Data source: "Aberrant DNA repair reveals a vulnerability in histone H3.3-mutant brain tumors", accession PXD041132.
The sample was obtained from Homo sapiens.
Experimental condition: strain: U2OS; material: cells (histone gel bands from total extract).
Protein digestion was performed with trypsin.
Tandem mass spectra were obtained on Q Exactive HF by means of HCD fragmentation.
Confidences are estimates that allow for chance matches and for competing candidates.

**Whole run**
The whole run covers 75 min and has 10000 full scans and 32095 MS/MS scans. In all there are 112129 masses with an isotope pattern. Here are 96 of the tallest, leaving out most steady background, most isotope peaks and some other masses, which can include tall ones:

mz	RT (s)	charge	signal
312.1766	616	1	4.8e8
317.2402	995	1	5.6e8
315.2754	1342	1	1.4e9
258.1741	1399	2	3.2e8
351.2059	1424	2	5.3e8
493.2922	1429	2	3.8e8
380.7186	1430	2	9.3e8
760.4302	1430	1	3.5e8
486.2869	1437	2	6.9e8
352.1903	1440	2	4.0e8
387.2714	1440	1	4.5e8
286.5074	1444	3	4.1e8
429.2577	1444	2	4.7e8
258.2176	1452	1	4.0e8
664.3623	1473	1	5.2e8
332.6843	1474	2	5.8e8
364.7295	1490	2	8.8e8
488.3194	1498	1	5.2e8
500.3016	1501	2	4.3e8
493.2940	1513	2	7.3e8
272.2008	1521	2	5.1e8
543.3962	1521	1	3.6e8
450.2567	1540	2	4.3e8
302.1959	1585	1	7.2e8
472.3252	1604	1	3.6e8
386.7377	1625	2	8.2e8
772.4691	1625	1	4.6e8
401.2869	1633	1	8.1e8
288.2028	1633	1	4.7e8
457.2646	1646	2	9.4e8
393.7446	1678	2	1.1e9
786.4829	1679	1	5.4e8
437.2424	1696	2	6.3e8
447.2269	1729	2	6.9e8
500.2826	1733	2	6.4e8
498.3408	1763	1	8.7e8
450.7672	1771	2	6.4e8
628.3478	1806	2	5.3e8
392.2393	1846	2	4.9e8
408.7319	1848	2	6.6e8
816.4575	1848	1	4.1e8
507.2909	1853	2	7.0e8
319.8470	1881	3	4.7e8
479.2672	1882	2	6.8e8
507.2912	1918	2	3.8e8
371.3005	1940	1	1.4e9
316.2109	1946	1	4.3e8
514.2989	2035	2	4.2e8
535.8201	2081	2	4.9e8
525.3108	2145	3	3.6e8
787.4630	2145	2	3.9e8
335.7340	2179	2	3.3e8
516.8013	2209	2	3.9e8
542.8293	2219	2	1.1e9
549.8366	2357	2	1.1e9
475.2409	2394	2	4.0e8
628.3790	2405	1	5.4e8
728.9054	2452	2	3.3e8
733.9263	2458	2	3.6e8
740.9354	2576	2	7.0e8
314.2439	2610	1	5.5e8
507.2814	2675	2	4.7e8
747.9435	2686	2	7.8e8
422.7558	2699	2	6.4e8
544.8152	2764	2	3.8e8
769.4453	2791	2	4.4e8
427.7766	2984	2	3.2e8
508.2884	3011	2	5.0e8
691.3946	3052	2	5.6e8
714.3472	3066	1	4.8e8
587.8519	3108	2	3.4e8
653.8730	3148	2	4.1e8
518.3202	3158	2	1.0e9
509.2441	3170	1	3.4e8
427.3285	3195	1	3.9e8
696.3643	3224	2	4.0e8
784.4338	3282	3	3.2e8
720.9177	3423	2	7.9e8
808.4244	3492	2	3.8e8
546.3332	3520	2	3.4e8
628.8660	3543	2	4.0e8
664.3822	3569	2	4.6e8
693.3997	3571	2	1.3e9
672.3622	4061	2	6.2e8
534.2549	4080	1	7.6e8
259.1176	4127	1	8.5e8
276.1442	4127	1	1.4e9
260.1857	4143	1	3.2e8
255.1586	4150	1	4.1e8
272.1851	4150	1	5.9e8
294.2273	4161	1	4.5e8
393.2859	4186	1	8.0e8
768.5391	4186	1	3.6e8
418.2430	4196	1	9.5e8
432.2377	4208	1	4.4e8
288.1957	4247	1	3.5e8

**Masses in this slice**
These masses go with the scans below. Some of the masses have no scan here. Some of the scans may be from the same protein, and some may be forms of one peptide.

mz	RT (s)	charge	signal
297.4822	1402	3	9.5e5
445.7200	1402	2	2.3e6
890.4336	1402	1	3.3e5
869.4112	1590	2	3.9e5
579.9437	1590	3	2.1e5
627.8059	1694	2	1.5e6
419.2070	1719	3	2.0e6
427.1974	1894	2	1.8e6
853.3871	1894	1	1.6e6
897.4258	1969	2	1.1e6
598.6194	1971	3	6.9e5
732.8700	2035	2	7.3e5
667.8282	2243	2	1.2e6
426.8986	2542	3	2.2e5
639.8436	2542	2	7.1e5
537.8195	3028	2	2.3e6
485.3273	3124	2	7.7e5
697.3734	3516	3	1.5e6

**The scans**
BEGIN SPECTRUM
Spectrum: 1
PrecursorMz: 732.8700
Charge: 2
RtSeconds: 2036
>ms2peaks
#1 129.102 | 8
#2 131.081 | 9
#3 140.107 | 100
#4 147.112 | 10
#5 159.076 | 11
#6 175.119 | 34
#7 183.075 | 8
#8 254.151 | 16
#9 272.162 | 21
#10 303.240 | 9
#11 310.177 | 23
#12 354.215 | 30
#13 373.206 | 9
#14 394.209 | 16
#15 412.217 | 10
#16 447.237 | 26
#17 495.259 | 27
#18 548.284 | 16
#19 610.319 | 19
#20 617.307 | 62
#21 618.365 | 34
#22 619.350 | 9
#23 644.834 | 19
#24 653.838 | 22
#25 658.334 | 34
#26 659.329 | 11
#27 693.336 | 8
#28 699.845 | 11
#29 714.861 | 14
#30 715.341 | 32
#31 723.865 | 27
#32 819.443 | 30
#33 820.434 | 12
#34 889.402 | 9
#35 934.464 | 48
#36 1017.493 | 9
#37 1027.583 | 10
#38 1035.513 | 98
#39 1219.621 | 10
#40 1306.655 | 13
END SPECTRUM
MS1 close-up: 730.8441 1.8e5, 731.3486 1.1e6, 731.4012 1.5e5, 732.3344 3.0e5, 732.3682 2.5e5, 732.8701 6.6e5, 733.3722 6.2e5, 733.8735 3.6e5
Interpretation: GTSK[Propionyl]TDSK[Propionyl]THYK
Probability correct: 90%
Other contenders: none in contention
Protein: Serine/arginine-rich splicing factor 10 (SRSF10, O75494)
Explained peaks:
- 147.112: y1
- 310.177: y2
- 447.237: y3
- 548.284: y4
- 819.443: y6
- 934.464: y7
- 1035.513: y8
- 1219.621: y9
- 610.319: y9²⁺
- 1306.655: y10
- 653.838: y10²⁺
- 159.076: b2
- 129.102: y1-H2O
- 1017.493: y8-H2O
- 644.834: y10-H2O²⁺
- 412.217: b4-H2O
- 131.081: a2
- 723.865: precursor-H2O²⁺
- 254.151: internal SK[Propionyl]-H2O
- 272.162: internal SK[Propionyl]
- 373.206: internal TSK[Propionyl]

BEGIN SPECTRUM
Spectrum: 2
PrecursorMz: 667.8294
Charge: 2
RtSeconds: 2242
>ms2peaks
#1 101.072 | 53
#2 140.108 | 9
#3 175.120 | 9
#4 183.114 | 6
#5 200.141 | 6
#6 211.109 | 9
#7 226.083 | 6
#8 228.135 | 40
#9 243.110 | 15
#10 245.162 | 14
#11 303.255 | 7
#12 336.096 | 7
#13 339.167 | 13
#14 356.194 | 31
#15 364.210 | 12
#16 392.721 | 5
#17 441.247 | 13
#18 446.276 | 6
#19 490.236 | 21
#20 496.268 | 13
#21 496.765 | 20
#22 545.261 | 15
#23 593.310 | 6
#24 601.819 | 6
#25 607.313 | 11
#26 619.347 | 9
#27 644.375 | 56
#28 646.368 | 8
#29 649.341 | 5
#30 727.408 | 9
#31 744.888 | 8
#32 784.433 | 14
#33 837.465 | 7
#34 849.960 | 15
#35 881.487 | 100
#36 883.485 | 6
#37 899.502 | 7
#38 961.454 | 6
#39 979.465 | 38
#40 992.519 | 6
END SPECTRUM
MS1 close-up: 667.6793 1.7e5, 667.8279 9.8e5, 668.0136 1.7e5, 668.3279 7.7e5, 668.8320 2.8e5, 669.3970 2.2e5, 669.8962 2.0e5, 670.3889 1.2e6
Interpretation: LNQPGT[Phospho]PTRTAV
Probability correct: 99%
Other contenders: none in contention
Protein: Dual specificity mitogen-activated protein kinase kinase 2 (MAP2K2, P36507)
Explained peaks:
- 446.276: y4
- 644.375: y6
- 979.465: y9
- 490.236: y9²⁺
- 228.135: b2
- 356.194: b3
- 727.408: y7-H3PO4
- 364.210: y7-H3PO4²⁺
- 784.433: y8-H3PO4
- 392.721: y8-H3PO4²⁺
- 881.487: y9-H3PO4
- 961.454: y9-H2O
- 441.247: y9-H3PO4²⁺
- 545.261: y10-H2O²⁺
- 211.109: b2-NH3
- 339.167: b3-NH3
- 593.310: b6-H3PO4
- 200.141: a2
- 243.110: internal NQ
- 336.096: internal PGT[Phospho]
- 101.072: imm(Q)

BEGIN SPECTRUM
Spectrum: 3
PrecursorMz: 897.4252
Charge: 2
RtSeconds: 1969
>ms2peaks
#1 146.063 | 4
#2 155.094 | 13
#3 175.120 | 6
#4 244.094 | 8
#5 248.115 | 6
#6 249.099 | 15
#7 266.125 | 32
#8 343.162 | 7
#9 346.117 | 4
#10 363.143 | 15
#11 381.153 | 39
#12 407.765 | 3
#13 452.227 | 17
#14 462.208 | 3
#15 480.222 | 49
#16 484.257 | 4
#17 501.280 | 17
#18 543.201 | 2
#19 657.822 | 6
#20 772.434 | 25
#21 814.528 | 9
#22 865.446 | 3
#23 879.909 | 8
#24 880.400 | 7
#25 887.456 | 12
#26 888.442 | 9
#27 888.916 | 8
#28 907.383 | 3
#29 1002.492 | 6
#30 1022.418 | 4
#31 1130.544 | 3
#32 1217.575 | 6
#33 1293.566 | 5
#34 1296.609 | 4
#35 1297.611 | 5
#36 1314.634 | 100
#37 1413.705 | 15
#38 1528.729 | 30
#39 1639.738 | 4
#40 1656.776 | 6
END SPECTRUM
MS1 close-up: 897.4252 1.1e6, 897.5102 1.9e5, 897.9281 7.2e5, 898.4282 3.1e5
Interpretation: HQDVPSQDDSK[Propionyl]PTQR
Probability correct: 90%
Other contenders: none in contention
Protein: L-aminoadipate-semialdehyde dehydrogenase-phosphopantetheinyl transferase (AASDHPPT, Q9NRN7)
Explained peaks:
- 175.120: y1
- 501.280: y4
- 772.434: y6
- 887.456: y7
- 1002.492: y8
- 1130.544: y9
- 1217.575: y10
- 1314.634: y11
- 657.822: y11²⁺
- 1413.705: y12
- 1528.729: y13
- 1656.776: y14
- 266.125: b2
- 381.153: b3
- 480.222: b4
- 907.383: b8
- 1022.418: b9
- 1293.566: b11
- 484.257: y4-NH3
- 1296.609: y11-H2O
- 1297.611: y11-NH3
- 1639.738: y14-NH3
- 248.115: b2-H2O
- 249.099: b2-NH3
- 363.143: b3-H2O
- 462.208: b4-H2O
- 452.227: a4
- 888.916: precursor-NH3²⁺
- 244.094: internal QD
- 343.162: internal QDV

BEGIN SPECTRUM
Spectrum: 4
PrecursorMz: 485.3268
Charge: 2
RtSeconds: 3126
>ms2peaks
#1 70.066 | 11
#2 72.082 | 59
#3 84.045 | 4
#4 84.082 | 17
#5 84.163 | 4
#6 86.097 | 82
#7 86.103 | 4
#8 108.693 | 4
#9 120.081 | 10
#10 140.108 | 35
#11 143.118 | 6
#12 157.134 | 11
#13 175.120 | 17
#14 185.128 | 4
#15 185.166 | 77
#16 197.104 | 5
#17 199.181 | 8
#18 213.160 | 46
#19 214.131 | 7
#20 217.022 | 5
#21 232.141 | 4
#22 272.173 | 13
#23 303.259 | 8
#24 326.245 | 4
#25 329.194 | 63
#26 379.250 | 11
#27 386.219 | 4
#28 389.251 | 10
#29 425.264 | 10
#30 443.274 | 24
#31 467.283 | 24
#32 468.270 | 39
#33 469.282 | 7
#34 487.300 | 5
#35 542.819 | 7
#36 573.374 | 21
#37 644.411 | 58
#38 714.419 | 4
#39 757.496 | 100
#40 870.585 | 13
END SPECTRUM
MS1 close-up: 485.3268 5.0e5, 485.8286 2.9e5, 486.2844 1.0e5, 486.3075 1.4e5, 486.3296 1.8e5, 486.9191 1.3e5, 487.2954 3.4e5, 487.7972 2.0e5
Interpretation: VLLAK[Propionyl]TLR
Probability correct: 90%
Other contenders: none in contention
Protein: Serine/threonine-protein phosphatase 4 regulatory subunit 1 (PPP4R1, Q8TF05)
Explained peaks:
- 175.120: y1
- 389.251: y3
- 573.374: y4
- 644.411: y5
- 757.496: y6
- 379.250: y6²⁺
- 870.585: y7
- 213.160: b2
- 326.245: b3
- 185.166: a2
- 157.134: internal LA-CO
- 185.128: internal LA
- 72.082: imm(V)
- 86.097: imm(L/I)

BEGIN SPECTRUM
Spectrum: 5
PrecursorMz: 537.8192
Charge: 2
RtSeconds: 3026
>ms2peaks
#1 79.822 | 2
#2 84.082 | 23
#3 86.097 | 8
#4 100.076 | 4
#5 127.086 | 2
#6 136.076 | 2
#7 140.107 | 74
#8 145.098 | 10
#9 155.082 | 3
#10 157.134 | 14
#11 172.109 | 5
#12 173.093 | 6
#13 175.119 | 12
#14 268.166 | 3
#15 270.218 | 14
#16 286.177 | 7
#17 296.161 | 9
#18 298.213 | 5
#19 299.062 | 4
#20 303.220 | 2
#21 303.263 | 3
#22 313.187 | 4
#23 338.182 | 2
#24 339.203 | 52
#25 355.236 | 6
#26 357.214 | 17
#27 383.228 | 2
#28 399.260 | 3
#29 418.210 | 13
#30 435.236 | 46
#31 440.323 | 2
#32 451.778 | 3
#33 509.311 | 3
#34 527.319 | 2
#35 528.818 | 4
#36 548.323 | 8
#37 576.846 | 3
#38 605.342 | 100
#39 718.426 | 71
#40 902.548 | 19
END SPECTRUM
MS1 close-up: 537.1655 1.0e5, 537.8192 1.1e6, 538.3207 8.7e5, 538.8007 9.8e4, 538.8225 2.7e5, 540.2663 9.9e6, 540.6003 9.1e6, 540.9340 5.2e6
Interpretation: ATK[Propionyl]LGIPYR
Probability correct: 90%
Other contenders: none in contention
Protein: Diphthine methyl ester synthase (DPH5, Q9H2P9)
Explained peaks:
- 175.119: y1
- 338.182: y2
- 435.236: y3
- 548.323: y4
- 605.342: y5
- 718.426: y6
- 902.548: y7
- 451.778: y7²⁺
- 173.093: b2
- 357.214: b3
- 527.319: b5
- 418.210: y3-NH3
- 155.082: b2-H2O
- 339.203: b3-H2O
- 509.311: b5-H2O
- 145.098: a2
- 528.818: precursor-H2O²⁺
- 268.166: internal GIP
- 270.218: internal K[Propionyl]L-CO
- 286.177: internal TK[Propionyl]
- 298.213: internal K[Propionyl]L
- 355.236: internal K[Propionyl]LG
- 399.260: internal TK[Propionyl]L
- 86.097: imm(L/I)
- 136.076: imm(Y)

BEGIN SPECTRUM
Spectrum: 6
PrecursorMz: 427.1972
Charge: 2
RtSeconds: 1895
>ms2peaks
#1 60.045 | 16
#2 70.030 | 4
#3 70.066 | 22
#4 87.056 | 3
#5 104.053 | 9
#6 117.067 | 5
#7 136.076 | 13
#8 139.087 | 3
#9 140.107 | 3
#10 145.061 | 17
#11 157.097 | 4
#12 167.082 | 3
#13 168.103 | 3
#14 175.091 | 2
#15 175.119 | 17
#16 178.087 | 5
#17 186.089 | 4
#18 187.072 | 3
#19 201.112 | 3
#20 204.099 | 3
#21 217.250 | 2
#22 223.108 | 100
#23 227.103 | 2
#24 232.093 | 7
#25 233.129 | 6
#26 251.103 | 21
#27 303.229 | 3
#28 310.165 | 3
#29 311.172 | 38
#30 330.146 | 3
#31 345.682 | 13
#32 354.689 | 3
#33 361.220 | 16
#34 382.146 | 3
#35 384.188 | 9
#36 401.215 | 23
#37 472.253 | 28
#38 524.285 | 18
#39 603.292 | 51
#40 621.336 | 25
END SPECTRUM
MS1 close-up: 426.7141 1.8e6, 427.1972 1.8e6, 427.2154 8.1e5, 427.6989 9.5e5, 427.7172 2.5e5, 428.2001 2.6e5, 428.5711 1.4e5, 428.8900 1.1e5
Interpretation: SYMAPER
Probability correct: 85%
Other contenders: none in contention
Protein: Dual specificity mitogen-activated protein kinase kinase 2 (MAP2K2, P36507)
Explained peaks:
- 175.119: y1
- 401.215: y3
- 472.253: y4
- 603.292: y5
- 251.103: b2
- 382.146: b3
- 384.188: y3-NH3
- 60.045: a1
- 223.108: a2
- 227.103: internal PE
- 70.066: imm(P)
- 104.053: imm(M)
- 136.076: imm(Y)

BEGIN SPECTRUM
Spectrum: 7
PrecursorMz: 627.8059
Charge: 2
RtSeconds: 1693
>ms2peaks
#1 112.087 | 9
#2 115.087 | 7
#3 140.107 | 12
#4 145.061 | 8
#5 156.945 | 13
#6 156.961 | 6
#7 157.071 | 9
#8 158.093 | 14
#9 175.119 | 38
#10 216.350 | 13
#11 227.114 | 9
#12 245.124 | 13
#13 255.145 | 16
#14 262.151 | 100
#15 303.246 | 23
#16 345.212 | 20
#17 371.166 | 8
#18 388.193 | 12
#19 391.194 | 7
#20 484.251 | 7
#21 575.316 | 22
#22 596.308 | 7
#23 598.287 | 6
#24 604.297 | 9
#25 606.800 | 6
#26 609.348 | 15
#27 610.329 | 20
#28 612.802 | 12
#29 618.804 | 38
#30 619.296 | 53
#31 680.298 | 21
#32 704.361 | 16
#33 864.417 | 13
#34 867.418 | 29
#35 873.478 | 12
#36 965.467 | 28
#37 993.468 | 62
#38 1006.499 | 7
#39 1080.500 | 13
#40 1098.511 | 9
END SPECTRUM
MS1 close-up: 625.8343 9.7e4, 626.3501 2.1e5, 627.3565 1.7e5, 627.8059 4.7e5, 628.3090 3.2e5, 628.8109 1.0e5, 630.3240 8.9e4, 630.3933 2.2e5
Interpretation: SGSRYEK[Propionyl]ESR
Probability correct: 90%
Other contenders: none in contention
Protein: Serine/arginine-rich splicing factor 10 (SRSF10, O75494)
Explained peaks:
- 175.119: y1
- 262.151: y2
- 391.194: y3
- 575.316: y4
- 704.361: y5
- 867.418: y6
- 145.061: b2
- 388.193: b4
- 680.298: b6
- 864.417: b7
- 993.468: b8
- 1080.500: b9
- 158.093: y1-NH3
- 245.124: y2-NH3
- 1006.499: y7-NH3
- 371.166: b4-NH3
- 965.467: a8
- 618.804: precursor-H2O²⁺
- 619.296: precursor-NH3²⁺
- 112.087: imm(R-NH3)

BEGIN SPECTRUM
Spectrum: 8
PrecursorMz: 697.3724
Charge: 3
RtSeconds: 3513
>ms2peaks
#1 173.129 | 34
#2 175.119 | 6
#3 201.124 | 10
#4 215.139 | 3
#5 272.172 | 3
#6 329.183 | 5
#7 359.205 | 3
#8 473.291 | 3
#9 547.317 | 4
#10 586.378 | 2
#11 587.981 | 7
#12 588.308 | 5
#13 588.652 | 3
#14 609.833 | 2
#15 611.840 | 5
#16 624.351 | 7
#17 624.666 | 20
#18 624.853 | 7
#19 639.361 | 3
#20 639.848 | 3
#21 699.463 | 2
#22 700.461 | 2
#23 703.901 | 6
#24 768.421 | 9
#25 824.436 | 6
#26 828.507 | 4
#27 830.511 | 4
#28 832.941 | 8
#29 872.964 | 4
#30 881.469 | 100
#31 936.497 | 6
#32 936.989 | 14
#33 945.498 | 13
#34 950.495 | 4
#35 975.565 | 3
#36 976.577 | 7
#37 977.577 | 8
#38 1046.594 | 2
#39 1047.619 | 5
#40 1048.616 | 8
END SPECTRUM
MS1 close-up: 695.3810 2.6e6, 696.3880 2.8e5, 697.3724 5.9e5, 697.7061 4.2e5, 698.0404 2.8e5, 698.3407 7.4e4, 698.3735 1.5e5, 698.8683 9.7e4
Interpretation: SIQPEEK[Propionyl]ERIGQFVFAR
Probability correct: 90%
Other contenders: none in contention
Protein: L-aminoadipate-semialdehyde dehydrogenase-phosphopantetheinyl transferase (AASDHPPT, Q9NRN7)
Explained peaks:
- 175.119: y1
- 639.361: y5
- 824.436: y7
- 547.317: y9²⁺
- 611.840: y10²⁺
- 703.901: y11²⁺
- 768.421: y12²⁺
- 832.941: y13²⁺
- 881.469: y14²⁺
- 587.981: y14³⁺
- 945.498: y15²⁺
- 201.124: b2
- 329.183: b3
- 872.964: y14-NH3²⁺
- 936.497: y15-H2O²⁺
- 936.989: y15-NH3²⁺
- 173.129: a2

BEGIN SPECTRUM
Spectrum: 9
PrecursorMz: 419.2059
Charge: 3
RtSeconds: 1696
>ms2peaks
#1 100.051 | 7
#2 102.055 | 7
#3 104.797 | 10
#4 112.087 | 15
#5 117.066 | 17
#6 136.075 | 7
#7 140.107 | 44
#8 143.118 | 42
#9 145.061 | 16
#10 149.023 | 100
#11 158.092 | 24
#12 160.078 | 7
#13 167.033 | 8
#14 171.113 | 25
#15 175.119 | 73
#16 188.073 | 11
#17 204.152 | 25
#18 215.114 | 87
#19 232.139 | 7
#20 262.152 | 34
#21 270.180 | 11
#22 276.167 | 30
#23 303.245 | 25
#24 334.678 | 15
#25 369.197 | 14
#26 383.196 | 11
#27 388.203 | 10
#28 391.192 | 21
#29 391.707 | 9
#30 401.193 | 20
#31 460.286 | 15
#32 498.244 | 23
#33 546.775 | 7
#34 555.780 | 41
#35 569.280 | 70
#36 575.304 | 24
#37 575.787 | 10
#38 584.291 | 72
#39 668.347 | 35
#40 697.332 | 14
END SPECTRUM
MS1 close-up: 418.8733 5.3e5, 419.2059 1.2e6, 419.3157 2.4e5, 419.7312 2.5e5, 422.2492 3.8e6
Interpretation: SGSRYEK[Propionyl]ESR via the M+1 peak
Probability correct: 90%
Other contenders: none in contention
Protein: Serine/arginine-rich splicing factor 10 (SRSF10, O75494)
Explained peaks:
- 175.119: y1
- 262.152: y2
- 391.192: y3
- 555.780: y8²⁺
- 584.291: y9²⁺
- 145.061: b2
- 158.092: y1-NH3
- 546.775: y8-H2O²⁺
- 117.066: a2
- 102.055: imm(E)
- 112.087: imm(R-NH3)
- 136.075: imm(Y)

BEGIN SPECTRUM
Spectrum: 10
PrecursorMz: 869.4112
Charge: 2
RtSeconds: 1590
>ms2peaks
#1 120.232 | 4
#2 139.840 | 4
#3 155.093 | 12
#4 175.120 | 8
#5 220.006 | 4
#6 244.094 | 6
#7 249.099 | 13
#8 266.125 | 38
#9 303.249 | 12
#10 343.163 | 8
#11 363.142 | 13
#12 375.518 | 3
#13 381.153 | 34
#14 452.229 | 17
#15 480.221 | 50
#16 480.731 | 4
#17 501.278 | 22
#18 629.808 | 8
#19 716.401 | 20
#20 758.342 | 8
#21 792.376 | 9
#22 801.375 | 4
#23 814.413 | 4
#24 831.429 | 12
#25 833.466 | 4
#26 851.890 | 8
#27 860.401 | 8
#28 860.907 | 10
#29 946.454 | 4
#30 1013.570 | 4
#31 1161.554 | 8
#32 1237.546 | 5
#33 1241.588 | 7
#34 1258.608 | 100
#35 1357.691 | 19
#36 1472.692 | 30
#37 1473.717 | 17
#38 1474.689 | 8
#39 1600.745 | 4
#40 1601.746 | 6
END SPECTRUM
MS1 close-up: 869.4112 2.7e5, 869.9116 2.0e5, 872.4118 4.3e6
Relative to scan 3, the neutral mass is about 56.03 Da lighter. The peaks in common include that scan's b2, b3, b4, y1 and y4. Shifted by that mass: that scan's b11 to 1237.546, y6 to 716.401, y7 to 831.429, y8 to 946.454, y10 to 1161.554.
Interpretation: HQDVPSQDDSKPTQR
Probability correct: 99%
Other contenders: none in contention
Protein: L-aminoadipate-semialdehyde dehydrogenase-phosphopantetheinyl transferase (AASDHPPT, Q9NRN7)
Explained peaks:
- 175.120: y1
- 501.278: y4
- 716.401: y6
- 831.429: y7
- 946.454: y8
- 1161.554: y10
- 1258.608: y11
- 629.808: y11²⁺
- 1357.691: y12
- 1472.692: y13
- 1600.745: y14
- 266.125: b2
- 381.153: b3
- 480.221: b4
- 792.376: b7
- 1237.546: b11
- 814.413: y7-NH3
- 1241.588: y11-NH3
- 249.099: b2-NH3
- 363.142: b3-H2O
- 452.229: a4
- 860.401: precursor-H2O²⁺
- 860.907: precursor-NH3²⁺
- 244.094: internal QD
- 343.163: internal QDV
- 1601.746: y14 isotope

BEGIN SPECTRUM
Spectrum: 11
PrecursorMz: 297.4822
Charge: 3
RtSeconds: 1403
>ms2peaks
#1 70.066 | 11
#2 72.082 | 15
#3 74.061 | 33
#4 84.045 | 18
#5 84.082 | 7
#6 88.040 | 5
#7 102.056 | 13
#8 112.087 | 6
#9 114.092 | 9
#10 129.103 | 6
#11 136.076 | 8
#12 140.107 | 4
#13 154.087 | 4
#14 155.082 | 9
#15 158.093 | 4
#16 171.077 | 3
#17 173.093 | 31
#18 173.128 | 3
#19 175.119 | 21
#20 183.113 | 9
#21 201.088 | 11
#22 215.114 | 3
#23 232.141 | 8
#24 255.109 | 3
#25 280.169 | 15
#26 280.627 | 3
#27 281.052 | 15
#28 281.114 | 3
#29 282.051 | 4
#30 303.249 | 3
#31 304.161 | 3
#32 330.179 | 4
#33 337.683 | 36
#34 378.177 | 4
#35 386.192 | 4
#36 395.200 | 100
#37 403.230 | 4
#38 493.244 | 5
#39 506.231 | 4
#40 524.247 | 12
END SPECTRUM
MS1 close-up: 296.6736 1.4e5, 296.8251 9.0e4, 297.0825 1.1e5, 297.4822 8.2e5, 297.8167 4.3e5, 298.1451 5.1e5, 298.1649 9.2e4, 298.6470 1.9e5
Interpretation: TDDRVER
Probability correct: 99%
Other contenders: none in contention
Protein: Microsomal glutathione S-transferase 1 (MGST1, P10620)
Explained peaks:
- 175.119: y1
- 304.161: y2
- 403.230: y3
- 280.169: y4²⁺
- 337.683: y5²⁺
- 395.200: y6²⁺
- 158.093: y1-NH3
- 386.192: y6-H2O²⁺
- 74.061: a1
- 72.082: imm(V)
- 84.045: imm(E-H2O)
- 88.040: imm(D)
- 102.056: imm(E)
- 112.087: imm(R-NH3)

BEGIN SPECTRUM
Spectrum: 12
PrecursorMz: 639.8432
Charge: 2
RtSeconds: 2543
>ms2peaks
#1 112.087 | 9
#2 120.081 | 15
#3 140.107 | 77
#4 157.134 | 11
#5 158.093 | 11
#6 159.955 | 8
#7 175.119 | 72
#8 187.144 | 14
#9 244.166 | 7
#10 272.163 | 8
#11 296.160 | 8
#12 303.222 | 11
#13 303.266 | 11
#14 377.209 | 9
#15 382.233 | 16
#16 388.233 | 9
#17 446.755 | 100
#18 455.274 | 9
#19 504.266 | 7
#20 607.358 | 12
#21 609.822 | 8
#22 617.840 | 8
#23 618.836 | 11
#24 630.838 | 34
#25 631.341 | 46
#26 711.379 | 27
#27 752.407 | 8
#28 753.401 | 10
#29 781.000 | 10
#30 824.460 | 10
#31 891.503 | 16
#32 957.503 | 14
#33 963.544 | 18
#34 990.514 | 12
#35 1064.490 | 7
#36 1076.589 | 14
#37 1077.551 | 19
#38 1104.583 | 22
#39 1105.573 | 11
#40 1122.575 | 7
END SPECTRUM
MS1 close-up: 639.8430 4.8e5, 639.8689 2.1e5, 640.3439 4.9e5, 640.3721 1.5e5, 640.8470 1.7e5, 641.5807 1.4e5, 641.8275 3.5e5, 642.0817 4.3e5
Interpretation: K[Propionyl]SDERLTAFR
Probability correct: 90%
Other contenders: none in contention
Protein: NADH dehydrogenase [ubiquinone] 1 beta subcomplex subunit 1 (NDUFB1, O75438)
Explained peaks:
- 175.119: y1
- 607.358: y5
- 382.233: y6²⁺
- 446.755: y7²⁺
- 504.266: y8²⁺
- 272.163: b2
- 957.503: b8
- 1104.583: b9
- 158.093: y1-NH3
- 157.134: a1
- 244.166: a2
- 630.838: precursor-H2O²⁺
- 112.087: imm(R-NH3)
- 120.081: imm(F)
- 631.341: precursor-H2O²⁺ isotope

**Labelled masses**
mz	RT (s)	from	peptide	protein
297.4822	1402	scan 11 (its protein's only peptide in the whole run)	TDDRVER	MGST1 (rests on one peptide)
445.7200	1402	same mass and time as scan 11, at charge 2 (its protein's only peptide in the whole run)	TDDRVER	MGST1 (rests on one peptide)
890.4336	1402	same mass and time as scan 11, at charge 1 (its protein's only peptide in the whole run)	TDDRVER	MGST1 (rests on one peptide)
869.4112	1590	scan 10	HQDVPSQDDSKPTQR	AASDHPPT
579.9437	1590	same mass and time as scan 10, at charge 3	HQDVPSQDDSKPTQR	AASDHPPT
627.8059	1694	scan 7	SGSRYEK[Propionyl]ESR	SRSF10
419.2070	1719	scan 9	SGSRYEK[Propionyl]ESR via the M+1 peak	SRSF10
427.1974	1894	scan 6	SYMAPER	MAP2K2
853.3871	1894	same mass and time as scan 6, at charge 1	SYMAPER	MAP2K2
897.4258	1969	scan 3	HQDVPSQDDSK[Propionyl]PTQR	AASDHPPT
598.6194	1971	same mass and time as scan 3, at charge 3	HQDVPSQDDSK[Propionyl]PTQR	AASDHPPT
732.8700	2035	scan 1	GTSK[Propionyl]TDSK[Propionyl]THYK	SRSF10
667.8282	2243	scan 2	LNQPGT[Phospho]PTRTAV	MAP2K2
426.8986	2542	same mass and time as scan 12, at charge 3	K[Propionyl]SDERLTAFR	NDUFB1
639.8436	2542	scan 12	K[Propionyl]SDERLTAFR	NDUFB1
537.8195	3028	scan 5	ATK[Propionyl]LGIPYR	DPH5
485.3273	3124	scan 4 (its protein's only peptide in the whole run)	VLLAK[Propionyl]TLR	PPP4R1 (rests on one peptide)
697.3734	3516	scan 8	SIQPEEK[Propionyl]ERIGQFVFAR	AASDHPPT

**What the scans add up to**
- Scans 1, 7 and 9: 2 peptides of Serine/arginine-rich splicing factor 10 (SRSF10, O75494). These scans cover residues 207-228 of its 262 residues.
- Scans 2 and 6: 2 peptides of Dual specificity mitogen-activated protein kinase kinase 2 (MAP2K2, P36507). These scans cover residues 232-238 and 389-400 of its 400 residues.
- Scans 3, 8 and 10: 2 peptides of L-aminoadipate-semialdehyde dehydrogenase-phosphopantetheinyl transferase (AASDHPPT, Q9NRN7). These scans cover residues 39-55 and 253-267 of its 309 residues.